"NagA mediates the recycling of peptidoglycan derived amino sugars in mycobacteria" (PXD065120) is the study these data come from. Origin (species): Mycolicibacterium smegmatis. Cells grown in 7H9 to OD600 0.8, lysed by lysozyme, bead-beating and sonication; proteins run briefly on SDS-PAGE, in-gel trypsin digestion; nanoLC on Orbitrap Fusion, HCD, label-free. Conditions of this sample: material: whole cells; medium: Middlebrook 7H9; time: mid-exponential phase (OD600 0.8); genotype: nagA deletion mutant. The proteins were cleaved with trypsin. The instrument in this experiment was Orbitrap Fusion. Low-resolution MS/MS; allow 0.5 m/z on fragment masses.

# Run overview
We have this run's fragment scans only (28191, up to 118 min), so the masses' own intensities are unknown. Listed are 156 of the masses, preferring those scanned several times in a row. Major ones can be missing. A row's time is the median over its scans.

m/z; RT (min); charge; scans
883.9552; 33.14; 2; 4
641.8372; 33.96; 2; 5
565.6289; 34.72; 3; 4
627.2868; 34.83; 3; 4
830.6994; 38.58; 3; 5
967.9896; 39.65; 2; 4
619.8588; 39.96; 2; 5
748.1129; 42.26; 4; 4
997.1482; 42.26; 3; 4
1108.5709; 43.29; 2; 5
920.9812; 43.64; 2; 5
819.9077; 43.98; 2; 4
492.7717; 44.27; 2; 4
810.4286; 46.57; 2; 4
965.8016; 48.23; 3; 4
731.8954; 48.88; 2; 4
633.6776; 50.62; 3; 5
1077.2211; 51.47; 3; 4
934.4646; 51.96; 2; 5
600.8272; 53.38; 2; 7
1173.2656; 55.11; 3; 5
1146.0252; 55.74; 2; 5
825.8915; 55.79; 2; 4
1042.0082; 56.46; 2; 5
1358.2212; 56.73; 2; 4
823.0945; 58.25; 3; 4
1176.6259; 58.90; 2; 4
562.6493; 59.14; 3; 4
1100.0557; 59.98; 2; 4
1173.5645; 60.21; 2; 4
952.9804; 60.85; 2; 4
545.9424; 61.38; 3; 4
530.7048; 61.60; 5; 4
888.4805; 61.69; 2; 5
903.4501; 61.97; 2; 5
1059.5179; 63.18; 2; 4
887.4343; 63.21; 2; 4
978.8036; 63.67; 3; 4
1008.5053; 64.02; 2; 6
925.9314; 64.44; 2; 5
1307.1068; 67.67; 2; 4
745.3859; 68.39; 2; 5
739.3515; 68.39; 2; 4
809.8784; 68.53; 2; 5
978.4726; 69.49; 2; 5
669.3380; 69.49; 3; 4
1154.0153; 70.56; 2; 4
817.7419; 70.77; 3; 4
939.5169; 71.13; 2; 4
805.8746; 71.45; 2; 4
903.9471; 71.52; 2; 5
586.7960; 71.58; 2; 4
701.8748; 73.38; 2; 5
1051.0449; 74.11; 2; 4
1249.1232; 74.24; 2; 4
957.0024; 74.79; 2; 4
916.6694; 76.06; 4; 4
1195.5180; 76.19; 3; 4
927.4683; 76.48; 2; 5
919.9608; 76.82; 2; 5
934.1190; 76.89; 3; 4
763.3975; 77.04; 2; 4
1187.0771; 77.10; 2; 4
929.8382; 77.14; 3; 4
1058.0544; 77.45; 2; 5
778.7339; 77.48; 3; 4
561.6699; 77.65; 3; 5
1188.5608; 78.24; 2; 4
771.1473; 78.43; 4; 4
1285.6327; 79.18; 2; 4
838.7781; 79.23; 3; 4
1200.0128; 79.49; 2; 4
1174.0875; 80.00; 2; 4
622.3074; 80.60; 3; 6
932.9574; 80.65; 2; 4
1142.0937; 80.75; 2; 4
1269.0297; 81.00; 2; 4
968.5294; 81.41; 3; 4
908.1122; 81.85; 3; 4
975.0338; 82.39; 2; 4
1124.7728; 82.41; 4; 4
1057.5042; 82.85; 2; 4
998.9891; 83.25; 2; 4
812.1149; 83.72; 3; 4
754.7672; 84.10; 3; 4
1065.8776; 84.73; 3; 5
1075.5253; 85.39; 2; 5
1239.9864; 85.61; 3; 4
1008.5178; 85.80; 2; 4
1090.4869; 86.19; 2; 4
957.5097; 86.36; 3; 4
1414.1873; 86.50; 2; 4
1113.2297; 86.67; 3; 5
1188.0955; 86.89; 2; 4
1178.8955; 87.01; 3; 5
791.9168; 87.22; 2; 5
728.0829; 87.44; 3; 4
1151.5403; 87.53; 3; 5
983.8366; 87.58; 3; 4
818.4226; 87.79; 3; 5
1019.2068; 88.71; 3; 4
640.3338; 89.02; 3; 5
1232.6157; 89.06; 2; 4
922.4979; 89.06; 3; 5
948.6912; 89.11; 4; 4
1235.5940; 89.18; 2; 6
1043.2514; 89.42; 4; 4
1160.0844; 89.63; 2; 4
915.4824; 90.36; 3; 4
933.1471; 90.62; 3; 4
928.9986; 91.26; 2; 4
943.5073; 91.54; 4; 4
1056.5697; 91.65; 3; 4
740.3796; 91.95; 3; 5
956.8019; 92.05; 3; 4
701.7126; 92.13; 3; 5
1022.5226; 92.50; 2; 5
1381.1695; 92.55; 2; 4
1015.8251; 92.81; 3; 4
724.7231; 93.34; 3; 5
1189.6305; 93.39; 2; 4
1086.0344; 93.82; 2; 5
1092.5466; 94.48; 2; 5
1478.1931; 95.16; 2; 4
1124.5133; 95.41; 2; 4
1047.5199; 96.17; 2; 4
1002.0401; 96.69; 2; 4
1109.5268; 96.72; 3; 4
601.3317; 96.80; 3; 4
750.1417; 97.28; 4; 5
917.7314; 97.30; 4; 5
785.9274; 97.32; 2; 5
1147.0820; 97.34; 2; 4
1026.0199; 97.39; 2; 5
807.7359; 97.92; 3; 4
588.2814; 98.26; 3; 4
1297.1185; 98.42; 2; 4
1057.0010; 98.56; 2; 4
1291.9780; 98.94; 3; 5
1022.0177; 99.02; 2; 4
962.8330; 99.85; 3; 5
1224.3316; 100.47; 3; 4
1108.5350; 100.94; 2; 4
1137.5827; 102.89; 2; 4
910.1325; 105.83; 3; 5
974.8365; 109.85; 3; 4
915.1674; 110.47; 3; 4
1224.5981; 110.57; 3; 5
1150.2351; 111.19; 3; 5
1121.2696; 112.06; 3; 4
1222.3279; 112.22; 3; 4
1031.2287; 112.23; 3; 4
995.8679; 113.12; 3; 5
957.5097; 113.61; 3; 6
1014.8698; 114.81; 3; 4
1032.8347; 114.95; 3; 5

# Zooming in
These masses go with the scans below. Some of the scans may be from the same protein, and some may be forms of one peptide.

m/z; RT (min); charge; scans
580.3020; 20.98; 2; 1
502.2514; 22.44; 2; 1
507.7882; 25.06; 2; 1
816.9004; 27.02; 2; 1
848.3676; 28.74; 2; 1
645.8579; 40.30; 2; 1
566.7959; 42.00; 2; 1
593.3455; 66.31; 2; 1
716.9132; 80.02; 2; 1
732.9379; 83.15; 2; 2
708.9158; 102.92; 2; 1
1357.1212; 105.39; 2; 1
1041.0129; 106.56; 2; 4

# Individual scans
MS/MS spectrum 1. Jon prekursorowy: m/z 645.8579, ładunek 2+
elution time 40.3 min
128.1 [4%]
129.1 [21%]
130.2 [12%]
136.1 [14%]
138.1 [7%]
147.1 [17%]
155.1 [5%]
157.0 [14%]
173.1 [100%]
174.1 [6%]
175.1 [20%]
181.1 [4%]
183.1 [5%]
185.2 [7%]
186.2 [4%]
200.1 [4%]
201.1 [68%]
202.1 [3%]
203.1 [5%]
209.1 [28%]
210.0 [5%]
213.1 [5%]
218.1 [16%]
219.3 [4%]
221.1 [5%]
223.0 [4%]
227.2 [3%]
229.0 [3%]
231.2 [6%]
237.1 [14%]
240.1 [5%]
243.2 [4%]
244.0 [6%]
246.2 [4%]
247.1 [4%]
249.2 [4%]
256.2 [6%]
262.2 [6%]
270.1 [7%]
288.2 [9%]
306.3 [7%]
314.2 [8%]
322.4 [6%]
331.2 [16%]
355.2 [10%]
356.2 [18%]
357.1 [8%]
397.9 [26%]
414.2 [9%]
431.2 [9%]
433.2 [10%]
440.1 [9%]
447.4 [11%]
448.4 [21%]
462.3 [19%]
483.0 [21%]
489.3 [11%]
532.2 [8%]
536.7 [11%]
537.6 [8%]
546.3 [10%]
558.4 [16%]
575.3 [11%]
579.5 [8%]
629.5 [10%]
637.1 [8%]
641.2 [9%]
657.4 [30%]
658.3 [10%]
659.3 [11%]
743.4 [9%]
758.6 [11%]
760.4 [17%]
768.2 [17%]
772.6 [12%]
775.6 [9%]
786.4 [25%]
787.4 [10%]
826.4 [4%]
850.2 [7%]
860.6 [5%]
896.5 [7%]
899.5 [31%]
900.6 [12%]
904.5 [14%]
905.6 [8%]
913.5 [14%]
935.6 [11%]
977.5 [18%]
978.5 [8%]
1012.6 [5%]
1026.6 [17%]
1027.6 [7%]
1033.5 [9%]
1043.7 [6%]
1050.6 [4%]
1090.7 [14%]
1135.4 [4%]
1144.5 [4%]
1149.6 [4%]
Matches: {"TVLSNM(ox)AQVLAK": "99%"}
Peak annotations: a2 (173.1), b2 (201.1), y1-H2O (129.1), y9 (977.5), y1 (147.1), y5 (558.4), y2 (218.1), y3 (331.2), y10 (1090.7), y9²⁺ (489.3), y6 (629.5), parent-H2O²⁺ (637.1), b3 (314.2), y9 13C (978.5), b2-H2O (183.1), b11 (1144.5), y2-H2O (200.1)

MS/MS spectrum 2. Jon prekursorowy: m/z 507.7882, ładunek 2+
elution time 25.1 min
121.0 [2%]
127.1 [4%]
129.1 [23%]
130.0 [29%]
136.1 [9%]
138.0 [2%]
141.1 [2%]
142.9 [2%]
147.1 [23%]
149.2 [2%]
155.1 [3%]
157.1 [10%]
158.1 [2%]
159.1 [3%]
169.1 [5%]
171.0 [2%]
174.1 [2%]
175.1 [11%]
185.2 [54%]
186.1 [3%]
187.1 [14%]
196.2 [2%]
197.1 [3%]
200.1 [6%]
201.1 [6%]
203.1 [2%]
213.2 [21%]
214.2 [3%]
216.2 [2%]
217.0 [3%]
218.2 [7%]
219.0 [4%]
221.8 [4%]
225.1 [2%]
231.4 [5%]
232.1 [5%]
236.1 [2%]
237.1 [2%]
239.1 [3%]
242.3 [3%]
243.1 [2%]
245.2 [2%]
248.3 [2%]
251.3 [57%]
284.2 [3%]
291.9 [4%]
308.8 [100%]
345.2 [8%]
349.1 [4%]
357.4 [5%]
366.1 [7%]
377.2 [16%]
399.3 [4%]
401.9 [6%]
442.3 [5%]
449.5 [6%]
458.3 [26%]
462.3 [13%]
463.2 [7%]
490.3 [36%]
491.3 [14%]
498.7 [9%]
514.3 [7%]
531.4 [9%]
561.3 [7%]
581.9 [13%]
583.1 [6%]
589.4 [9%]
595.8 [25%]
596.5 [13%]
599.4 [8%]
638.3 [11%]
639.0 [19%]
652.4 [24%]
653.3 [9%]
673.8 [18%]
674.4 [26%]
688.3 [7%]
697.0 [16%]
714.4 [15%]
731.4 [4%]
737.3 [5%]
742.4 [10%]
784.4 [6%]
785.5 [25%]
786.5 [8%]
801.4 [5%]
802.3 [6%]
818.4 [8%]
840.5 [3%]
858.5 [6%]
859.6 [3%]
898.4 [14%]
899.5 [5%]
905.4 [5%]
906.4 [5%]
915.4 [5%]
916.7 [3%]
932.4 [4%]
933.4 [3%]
Matches: {"VLADDRLGR": "99%"}
Peak annotations: y5²⁺ (308.8), y4²⁺ (251.3), a2 (185.2), y8²⁺ (458.3), y7-NH3 (785.5), b6-H2O (652.4), b2 (213.2), y6-NH3 (714.4), y8-NH3 (898.4), y1 (175.1), y1-H2O (157.1), parent-H2O²⁺ (498.7), b6-H2O 13C (653.3), y5-NH3 (599.4), y7-NH3 13C (786.5), y3 (345.2), b5 (514.3), y7-H2O (784.4), y8-NH3 13C (899.5), y2 (232.1), y6 (731.4), b4 (399.3), b8 (840.5), b3 (284.2)

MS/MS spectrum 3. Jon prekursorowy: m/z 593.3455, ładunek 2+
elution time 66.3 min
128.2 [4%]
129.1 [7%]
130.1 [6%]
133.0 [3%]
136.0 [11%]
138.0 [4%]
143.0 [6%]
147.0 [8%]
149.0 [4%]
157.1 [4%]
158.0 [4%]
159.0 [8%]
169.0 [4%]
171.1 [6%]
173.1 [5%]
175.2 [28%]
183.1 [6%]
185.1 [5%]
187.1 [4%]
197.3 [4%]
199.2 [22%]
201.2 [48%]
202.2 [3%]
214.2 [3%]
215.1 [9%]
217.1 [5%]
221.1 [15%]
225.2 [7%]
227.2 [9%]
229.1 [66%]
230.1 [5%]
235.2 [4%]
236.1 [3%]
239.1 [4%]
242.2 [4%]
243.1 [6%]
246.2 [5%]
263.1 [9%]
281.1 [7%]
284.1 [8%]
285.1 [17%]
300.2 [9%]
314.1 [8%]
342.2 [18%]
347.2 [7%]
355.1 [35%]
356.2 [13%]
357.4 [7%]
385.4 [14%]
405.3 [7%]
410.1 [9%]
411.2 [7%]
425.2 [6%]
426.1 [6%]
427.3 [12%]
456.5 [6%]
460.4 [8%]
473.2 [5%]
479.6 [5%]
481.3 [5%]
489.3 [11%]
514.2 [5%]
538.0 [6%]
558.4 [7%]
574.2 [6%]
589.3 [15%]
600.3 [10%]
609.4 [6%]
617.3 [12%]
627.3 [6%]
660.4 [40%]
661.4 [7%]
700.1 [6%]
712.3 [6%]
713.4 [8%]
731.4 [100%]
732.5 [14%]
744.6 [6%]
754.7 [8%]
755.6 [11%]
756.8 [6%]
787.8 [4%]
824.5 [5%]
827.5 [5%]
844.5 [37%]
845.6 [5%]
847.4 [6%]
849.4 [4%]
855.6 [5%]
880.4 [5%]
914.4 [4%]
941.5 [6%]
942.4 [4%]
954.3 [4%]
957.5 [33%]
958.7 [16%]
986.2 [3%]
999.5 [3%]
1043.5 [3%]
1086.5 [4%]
Matches: {"VELLAAEIATR": "99%"}
Peak annotations: y7 (731.4), b2 (229.1), a2 (201.2), y6 (660.4), y8 (844.5), y9 (957.5), y1 (175.2), b3 (342.2), y9 13C (958.7), y5 (589.3), y7 13C (732.5), a4 (427.3), a3 (314.1), y7-H2O (713.4), y4 (460.4), y3 (347.2), y6 13C (661.4), y8 13C (845.6), y8-NH3 (827.5), y1-H2O (157.1)

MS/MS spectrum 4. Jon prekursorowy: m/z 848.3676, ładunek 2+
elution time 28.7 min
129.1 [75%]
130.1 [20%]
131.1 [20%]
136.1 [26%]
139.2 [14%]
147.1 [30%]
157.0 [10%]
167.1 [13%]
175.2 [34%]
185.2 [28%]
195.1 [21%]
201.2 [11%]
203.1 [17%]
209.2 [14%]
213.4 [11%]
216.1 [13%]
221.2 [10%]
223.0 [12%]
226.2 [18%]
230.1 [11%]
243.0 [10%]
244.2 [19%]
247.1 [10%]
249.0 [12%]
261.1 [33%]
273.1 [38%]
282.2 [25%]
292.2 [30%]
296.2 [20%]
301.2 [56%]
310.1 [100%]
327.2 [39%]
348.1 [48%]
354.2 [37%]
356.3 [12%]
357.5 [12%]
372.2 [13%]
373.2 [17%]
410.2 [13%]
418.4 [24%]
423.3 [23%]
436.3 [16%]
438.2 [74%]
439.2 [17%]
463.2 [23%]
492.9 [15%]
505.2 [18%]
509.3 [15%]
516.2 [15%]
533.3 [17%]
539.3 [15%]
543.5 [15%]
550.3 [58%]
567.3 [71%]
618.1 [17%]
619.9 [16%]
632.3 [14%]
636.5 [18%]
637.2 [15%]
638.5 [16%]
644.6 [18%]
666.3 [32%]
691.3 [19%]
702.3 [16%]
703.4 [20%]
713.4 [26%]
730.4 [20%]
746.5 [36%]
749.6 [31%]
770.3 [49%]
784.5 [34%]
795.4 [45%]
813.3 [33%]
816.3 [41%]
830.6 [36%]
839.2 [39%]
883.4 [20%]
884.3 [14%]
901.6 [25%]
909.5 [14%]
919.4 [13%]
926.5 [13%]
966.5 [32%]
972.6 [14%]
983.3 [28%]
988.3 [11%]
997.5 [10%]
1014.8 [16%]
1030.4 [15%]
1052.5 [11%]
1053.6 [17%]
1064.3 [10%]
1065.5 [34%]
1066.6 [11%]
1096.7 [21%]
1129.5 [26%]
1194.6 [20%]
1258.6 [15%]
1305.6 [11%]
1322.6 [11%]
Matches: {"DGHQEVM(ox)LGYSDSNK": "99%"}
Peak annotations: b3 (310.1), y1-H2O (129.1), b4 (438.2), b5 (567.3), y5 (550.3), y7 (770.3), y3 (348.1), parent-H2O²⁺ (839.2), b7 (813.3), y2 (261.1), b6 (666.3), b3-H2O (292.2), y1 (147.1), b9 (983.3), y10 (1129.5), y6 (713.4), immonium Y (136.1), a3 (282.2), y4 (463.2), y8 (883.4), b4 13C (439.2), y11 (1258.6), y9 (1030.4), a5 (539.3), y8 13C (884.3), b8 (926.5), a4 (410.2)

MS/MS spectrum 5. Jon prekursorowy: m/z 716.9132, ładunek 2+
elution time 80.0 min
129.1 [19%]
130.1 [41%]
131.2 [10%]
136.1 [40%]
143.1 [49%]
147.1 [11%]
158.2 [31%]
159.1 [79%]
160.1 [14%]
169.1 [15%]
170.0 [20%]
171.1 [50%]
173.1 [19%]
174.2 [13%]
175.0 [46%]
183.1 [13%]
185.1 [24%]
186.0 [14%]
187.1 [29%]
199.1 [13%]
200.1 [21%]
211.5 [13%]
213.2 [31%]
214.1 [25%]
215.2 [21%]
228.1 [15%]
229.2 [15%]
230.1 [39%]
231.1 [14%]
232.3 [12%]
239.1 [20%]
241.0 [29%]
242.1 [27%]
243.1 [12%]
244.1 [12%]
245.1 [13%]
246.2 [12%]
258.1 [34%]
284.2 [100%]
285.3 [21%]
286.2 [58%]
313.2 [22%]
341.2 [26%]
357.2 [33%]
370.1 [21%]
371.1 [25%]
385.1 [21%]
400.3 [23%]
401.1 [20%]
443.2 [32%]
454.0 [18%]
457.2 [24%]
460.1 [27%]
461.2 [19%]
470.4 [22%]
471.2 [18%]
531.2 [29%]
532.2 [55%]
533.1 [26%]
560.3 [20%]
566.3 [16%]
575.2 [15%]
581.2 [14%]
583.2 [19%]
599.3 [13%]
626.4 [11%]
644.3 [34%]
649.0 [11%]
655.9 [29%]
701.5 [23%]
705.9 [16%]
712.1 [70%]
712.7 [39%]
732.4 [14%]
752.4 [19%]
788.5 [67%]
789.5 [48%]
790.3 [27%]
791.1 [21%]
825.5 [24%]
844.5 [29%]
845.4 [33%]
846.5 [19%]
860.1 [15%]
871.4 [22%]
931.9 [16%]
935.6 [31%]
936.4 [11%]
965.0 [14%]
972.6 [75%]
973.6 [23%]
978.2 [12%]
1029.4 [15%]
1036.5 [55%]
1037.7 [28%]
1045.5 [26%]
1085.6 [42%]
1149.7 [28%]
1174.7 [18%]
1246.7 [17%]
Matches: {"GILLTM(ox)SGLATALR": "98%"}
Peak annotations: b3 (284.2), y8 (788.5), y10 (1036.5), b2 (171.1), a2 (143.1), y1 (175.0), y6 (644.3), y9 (935.6), y5 (531.2), y11 (1149.7), y10 13C (1037.7), y7 (701.5), a5 (470.4), b7 (732.4), y9 13C (936.4), y6-H2O (626.4)

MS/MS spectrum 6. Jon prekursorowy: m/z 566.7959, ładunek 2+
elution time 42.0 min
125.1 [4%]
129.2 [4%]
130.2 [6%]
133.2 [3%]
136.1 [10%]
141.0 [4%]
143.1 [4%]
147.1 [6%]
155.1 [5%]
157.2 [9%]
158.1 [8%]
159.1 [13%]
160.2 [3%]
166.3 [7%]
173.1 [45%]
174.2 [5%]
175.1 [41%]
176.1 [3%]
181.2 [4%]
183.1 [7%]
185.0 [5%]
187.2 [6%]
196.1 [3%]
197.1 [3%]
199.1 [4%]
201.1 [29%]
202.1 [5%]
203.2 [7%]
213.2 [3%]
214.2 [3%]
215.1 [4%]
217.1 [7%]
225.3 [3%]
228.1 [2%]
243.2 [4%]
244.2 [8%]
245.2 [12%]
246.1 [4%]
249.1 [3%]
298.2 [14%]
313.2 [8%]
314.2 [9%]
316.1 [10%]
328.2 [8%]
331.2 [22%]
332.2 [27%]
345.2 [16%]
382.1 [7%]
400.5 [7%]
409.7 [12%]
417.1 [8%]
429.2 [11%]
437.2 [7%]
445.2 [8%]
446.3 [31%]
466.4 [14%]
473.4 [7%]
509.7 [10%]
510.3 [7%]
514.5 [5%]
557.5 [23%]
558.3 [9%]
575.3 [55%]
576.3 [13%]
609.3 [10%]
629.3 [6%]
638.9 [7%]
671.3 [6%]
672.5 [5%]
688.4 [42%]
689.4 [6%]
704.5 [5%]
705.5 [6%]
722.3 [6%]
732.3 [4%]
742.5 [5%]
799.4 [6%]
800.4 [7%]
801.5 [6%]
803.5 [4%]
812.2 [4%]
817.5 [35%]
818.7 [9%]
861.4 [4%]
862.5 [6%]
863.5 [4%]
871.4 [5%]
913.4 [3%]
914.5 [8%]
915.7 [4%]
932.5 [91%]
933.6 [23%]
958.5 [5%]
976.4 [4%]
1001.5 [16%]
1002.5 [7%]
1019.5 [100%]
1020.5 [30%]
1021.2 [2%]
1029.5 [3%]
Matches: {"ISDEIETGLR": "99%"}
Peak annotations: y9 (1019.5), y8 (932.5), y5 (575.3), a2 (173.1), y6 (688.4), y1 (175.1), y7 (817.5), y4 (446.3), y9 13C (1020.5), b2 (201.1), y8 13C (933.6), y9-H2O (1001.5), y3 (345.2), b3-H2O (298.2), y5 13C (576.3), y4-NH3 (429.2), b3 (316.1), y7 13C (818.7), y1-H2O (157.2), b4 (445.2), y8-H2O (914.5), y3-NH3 (328.2), y7-NH3 (800.4), b2-H2O (183.1), y7-H2O (799.4), y6 13C (689.4), b9 (958.5), y8-H2O 13C (915.7)

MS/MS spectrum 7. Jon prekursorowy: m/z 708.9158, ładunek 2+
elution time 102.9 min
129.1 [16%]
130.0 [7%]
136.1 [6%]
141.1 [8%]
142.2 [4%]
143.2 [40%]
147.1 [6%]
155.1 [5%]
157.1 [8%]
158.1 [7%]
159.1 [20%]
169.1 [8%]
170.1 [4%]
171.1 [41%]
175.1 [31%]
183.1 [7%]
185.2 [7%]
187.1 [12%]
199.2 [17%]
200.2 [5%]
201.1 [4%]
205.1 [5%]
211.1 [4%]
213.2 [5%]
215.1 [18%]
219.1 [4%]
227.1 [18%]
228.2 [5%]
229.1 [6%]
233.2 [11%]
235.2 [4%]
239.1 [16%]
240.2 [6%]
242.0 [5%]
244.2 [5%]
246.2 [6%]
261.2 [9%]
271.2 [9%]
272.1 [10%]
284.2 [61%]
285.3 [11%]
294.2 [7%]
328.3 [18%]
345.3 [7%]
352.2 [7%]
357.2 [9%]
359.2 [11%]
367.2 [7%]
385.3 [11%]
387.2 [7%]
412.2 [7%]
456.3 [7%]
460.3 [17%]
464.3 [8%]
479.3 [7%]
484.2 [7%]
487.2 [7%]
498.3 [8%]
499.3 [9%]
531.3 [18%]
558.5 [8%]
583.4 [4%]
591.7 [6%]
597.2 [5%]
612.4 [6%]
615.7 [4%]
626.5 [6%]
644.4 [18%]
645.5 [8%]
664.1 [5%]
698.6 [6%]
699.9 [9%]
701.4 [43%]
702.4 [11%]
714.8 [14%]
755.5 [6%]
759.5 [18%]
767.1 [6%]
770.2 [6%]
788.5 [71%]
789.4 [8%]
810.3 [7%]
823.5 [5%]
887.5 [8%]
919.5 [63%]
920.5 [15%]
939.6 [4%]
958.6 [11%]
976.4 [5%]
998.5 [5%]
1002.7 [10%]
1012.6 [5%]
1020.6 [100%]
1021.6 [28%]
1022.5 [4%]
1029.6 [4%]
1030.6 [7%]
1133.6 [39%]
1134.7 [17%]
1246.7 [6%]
Against scan 5, this peptide measures about 15.99 Da lighter. Recurring here: that scan's b2, b3, y1, y5, y6, y7 and y8. Moved by the same mass: scan 5's y9 to 919.5, y10 to 1020.6, y11 to 1133.6.
Matches: {"GILLTMSGLATALR": "99%"}
Peak annotations: y10 (1020.6), y8 (788.5), y9 (919.5), b3 (284.2), y7 (701.4), b2 (171.1), a2 (143.2), y11 (1133.6), y1 (175.1), y10 13C (1021.6), y5 (531.3), y6 (644.4), y11 13C (1134.7), y4 (460.3), y9 13C (920.5), y7 13C (702.4), y3 (359.2), parent-H2O²⁺ (699.9), y2-NH3 (271.2), y11-H2O²⁺ (558.5), y6 13C (645.5), y1-H2O (157.1), y8 13C (789.4), b5 (498.3), a11 (1030.6), y12 (1246.7), b8-H2O (755.5), b10-H2O (939.6)

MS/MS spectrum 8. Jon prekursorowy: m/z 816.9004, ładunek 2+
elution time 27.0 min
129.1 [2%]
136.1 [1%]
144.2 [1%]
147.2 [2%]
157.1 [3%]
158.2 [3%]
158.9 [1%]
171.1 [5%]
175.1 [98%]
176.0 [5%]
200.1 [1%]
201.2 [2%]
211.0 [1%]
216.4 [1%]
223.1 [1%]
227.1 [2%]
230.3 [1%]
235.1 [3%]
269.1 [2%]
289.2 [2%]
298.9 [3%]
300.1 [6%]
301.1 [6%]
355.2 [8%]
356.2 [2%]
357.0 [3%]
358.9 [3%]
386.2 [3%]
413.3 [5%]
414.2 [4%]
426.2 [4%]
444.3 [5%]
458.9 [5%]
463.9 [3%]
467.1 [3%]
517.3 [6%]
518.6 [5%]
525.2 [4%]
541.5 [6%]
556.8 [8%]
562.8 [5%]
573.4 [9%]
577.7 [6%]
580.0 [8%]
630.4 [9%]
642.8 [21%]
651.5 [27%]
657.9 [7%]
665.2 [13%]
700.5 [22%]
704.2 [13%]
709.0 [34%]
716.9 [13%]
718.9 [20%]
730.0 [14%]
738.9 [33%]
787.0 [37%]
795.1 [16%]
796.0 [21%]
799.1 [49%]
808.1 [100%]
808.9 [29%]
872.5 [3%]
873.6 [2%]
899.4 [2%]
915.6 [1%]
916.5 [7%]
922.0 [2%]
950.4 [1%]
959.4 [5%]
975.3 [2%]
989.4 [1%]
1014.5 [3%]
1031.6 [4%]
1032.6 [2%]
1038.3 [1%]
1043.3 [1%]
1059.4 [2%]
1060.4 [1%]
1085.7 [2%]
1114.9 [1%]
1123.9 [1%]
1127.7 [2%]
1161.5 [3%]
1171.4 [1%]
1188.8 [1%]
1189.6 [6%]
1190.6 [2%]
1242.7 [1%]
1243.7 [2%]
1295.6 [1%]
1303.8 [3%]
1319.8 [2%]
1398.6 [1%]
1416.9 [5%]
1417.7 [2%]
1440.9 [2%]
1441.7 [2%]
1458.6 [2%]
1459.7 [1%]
Matches: {"TDDNRDIETELRR": "99%"}
Peak annotations: parent-H2O²⁺ (808.1), y1 (175.1), y11²⁺ (709.0), y10²⁺ (651.5), b12²⁺ (730.0), y4 (573.4), y7 (916.5), b10 (1189.6), y7²⁺ (458.9), b8 (959.4), y11 (1416.9), y3 (444.3), y3-H2O (426.2), y8 (1031.6), y8-NH3 (1014.5), y1-NH3 (158.2), a10 (1161.5), y1-H2O (157.1), y11 13C (1417.7), y8 13C (1032.6), b10 13C (1190.6)

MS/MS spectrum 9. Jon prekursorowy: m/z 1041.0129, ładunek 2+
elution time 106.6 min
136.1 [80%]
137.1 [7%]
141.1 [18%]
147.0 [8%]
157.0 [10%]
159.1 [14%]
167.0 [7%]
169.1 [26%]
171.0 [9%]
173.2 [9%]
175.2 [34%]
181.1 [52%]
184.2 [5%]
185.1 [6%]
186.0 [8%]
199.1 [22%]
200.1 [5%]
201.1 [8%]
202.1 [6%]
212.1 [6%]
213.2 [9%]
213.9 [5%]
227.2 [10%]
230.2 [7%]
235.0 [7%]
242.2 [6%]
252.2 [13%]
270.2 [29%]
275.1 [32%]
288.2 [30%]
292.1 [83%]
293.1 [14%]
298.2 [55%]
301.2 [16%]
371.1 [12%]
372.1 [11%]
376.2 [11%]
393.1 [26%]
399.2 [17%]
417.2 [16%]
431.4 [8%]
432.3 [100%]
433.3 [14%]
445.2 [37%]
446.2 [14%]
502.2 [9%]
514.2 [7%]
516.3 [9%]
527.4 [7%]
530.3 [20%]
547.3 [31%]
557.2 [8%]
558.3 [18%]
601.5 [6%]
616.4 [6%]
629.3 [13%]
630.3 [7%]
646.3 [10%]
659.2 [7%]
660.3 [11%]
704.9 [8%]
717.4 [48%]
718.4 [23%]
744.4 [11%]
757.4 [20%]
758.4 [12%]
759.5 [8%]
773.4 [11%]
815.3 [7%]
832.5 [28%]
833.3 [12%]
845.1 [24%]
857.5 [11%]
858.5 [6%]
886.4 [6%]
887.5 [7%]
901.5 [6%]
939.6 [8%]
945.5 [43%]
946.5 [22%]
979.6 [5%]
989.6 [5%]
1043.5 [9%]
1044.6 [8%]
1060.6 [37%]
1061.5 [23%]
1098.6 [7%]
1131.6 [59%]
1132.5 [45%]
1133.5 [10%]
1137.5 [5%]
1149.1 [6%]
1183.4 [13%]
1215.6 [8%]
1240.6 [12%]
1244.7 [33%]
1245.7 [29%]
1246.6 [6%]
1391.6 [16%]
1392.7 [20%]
Matches: {"YQTPAEFLADLDAVDGSLR": "99%"}
Peak annotations: y4 (432.3), b2 (292.1), y11 (1131.6), y7 (717.4), y11 13C (1132.5), y9 (945.5), y10 (1060.6), y1 (175.2), y12 (1244.7), b2-NH3 (275.1), y5 (547.3), y2 (288.2), y12 13C (1245.7), y2-H2O (270.2), y8 (832.5), b3 (393.1), y16²⁺ (845.1), y10 13C (1061.5), y7 13C (718.4), y9 13C (946.5), y5-NH3 (530.3), y13 (1391.6), y4 13C (433.3), y6-NH3 (629.3), y8 13C (833.3), b3-NH3 (376.2), y1-H2O (157.0), y6 (646.3), y10-NH3 (1043.5), y6-NH3 13C (630.3), y17-H2O²⁺ (886.4)

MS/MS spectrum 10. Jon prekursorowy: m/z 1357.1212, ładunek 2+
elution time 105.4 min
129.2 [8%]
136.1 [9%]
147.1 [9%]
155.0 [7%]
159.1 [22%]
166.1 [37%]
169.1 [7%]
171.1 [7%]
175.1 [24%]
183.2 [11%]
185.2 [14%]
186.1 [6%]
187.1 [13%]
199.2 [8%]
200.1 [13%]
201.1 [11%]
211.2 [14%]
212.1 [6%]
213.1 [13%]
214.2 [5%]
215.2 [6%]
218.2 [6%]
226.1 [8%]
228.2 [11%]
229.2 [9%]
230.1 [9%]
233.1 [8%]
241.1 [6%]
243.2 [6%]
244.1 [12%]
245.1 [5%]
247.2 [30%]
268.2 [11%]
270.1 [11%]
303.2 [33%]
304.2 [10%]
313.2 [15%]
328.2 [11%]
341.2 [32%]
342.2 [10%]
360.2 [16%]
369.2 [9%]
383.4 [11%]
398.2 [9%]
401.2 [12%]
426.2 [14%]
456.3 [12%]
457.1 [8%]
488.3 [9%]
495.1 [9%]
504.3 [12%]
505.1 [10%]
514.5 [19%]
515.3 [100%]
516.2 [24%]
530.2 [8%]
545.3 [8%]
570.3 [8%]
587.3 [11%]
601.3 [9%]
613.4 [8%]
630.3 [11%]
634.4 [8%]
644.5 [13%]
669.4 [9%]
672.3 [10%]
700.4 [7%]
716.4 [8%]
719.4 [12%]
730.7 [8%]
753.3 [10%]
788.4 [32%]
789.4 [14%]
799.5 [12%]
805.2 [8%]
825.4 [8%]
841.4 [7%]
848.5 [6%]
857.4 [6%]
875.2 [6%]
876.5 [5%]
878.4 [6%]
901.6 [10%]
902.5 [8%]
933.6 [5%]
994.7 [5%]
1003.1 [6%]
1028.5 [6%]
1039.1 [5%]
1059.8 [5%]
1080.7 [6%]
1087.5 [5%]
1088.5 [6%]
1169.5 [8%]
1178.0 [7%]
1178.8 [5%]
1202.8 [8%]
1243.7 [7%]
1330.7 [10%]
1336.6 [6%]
Matches: {"VM(ox)LPGWYGTGSAFENWIGTDPDGAR": "99%"}
Peak annotations: y5 (515.3), y3 (303.2), y8 (788.4), b2 (247.2), y5 13C (516.2), y1 (175.1), immonium W (159.1), b3 (360.2), y8 13C (789.4), y4-NH3 (401.2), y6 (630.3), y2-H2O (228.2), y9 (901.6), y12 (1330.7), a6 (672.3), immonium Y (136.1), b6 (700.4), y10 (1087.5)

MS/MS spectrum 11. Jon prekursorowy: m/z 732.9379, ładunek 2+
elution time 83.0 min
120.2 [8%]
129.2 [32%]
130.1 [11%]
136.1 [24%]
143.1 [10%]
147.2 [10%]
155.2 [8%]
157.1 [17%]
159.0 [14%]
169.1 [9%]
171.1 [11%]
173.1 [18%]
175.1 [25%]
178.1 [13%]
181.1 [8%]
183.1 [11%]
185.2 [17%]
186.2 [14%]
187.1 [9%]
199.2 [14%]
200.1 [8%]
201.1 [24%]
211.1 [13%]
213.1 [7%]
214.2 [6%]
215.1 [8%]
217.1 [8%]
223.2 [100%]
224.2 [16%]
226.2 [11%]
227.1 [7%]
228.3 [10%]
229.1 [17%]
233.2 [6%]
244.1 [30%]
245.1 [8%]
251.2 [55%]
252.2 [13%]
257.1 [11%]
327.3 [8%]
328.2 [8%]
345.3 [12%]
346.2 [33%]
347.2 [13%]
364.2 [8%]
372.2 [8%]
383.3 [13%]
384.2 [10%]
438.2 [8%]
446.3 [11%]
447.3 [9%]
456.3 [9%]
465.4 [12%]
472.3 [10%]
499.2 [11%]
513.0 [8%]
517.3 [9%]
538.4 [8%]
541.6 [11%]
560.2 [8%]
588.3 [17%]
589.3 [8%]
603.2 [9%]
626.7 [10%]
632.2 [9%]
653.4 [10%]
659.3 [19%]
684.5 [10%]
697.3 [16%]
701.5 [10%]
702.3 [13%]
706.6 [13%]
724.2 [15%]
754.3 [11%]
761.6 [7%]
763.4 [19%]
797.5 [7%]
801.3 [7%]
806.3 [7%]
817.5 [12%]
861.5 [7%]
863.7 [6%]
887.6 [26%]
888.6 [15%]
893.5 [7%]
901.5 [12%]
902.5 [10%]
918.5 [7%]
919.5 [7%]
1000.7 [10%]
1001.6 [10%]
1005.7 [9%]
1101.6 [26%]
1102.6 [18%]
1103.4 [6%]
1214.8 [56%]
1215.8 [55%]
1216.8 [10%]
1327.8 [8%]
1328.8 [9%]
Matches: {"HILTLWQTALIR": "99%"}
Peak annotations: a2 (223.2), y10 (1214.8), b2 (251.2), b3-H2O (346.2), y7 (887.6), y9 (1101.6), y1 (175.1), y9 13C (1102.6), y1-H2O (157.1), y7 13C (888.6), parent-H2O²⁺ (724.2), immonium W (159.0), y3-H2O (383.3), b4 (465.4), y8 (1000.7), y6-NH3 (684.5), y6 (701.5), y4 (472.3), y11 (1327.8), b3 (364.2), b2-H2O (233.2)

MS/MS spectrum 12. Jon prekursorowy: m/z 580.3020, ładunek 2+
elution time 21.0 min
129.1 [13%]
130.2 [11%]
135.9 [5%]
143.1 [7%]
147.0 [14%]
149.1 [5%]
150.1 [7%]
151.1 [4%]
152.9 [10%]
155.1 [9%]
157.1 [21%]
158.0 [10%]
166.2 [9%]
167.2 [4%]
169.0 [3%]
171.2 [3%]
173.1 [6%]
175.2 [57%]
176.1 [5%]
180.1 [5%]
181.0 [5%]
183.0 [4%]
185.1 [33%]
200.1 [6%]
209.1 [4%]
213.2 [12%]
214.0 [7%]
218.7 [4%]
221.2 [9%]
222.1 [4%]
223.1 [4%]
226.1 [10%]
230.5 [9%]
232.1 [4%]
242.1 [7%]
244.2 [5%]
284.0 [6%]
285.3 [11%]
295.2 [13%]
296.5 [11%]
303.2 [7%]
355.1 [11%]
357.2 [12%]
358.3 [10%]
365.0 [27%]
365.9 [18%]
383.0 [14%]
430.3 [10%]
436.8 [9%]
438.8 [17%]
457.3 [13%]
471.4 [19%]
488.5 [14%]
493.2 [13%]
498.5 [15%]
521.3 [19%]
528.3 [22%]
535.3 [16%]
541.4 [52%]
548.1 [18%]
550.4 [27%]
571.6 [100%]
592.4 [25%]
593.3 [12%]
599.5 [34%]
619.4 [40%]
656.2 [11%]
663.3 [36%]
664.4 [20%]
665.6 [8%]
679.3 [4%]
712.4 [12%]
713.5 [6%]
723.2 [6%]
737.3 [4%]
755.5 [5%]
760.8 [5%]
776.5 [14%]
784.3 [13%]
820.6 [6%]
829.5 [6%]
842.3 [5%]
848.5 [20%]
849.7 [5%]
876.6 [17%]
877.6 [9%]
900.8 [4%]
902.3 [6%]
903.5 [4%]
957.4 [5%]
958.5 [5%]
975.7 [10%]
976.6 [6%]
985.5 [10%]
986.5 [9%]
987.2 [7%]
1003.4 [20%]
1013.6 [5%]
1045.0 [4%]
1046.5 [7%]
Matches: {"RTVFDTQHR": "99%"}
Peak annotations: parent-H2O²⁺ (571.6), y1 (175.2), y4 (541.4), b5 (619.4), y1-H2O (157.1), b7 (848.5), a1 (129.1), y2-NH3 (295.2), b3 (357.2), b8 (985.5), b7 13C (849.7)

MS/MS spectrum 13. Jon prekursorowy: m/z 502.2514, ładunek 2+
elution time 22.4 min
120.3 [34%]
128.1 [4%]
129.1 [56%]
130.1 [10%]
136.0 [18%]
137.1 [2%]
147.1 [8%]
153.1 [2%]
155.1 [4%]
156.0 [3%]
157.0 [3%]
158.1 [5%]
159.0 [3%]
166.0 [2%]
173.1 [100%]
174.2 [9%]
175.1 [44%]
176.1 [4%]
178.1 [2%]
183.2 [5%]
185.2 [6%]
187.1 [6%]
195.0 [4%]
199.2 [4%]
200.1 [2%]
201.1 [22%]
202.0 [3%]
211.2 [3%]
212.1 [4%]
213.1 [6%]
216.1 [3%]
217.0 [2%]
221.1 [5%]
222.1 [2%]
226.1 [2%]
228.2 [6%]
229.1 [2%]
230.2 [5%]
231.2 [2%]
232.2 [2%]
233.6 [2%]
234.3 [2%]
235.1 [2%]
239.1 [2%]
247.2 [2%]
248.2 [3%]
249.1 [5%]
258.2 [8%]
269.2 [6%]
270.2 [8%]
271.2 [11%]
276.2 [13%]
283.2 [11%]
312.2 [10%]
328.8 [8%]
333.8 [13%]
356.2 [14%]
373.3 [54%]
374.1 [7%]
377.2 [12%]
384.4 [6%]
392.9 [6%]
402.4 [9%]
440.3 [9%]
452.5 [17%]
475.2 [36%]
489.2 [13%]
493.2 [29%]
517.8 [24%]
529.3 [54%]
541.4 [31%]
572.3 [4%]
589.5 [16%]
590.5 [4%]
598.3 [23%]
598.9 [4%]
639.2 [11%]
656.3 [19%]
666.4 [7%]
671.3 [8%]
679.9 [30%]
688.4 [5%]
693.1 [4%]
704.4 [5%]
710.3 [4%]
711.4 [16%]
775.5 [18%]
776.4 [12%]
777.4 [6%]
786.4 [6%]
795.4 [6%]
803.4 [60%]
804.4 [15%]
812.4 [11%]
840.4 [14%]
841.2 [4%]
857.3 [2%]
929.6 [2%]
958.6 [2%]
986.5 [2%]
Relative to scan 12, this peptide measures about 156.10 Da lighter. Recurring here: scan 12's y1 and y4. Moved by the same mass: scan 12's b3 to 201.1 (b2 here).
Matches: {"TVFDTQHR": "99%"}
Peak annotations: a2 (173.1), y6 (803.4), y1 (175.1), immonium F (120.3), y4 (541.4), parent-H2O²⁺ (493.2), b2 (201.1), y5 (656.3), y6 13C (804.4), y4²⁺ (271.2), b7-NH3 (812.4), y5-NH3 (639.2), y2 (312.2), y3 (440.3), y6²⁺ (402.4), y6-NH3 (786.4), b2-H2O (183.2), y1-NH3 (158.1)

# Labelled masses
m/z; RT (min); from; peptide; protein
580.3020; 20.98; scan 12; RTVFDTQHR; ppc
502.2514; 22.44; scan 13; TVFDTQHR; ppc
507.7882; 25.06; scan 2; VLADDRLGR; ppc
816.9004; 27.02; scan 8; TDDNRDIETELRR; ppc
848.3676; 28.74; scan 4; DGHQEVM(ox)LGYSDSNK; ppc
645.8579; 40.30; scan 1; TVLSNM(ox)AQVLAK; ppc
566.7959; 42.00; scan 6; ISDEIETGLR; ppc
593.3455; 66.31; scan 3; VELLAAEIATR; ppc
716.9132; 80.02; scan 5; GILLTM(ox)SGLATALR; ppc
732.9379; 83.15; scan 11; HILTLWQTALIR; ppc
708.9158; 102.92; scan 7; GILLTMSGLATALR; ppc
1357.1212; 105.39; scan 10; VM(ox)LPGWYGTGSAFENWIGTDPDGAR; ppc
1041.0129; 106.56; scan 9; YQTPAEFLADLDAVDGSLR; ppc

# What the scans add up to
- Scans 1, 2, 3, 4, 5, 6, 7, 8, 9, 10, 11, 12 and 13: 12 peptides of Phosphoenolpyruvate carboxylase (ppc, A0QWX4). These scans cover residues 168-176, 191-215, 221-230, 377-395, 401-409, 459-469, 579-593, 776-800, 816-827 and 917-930 of its 933 residues.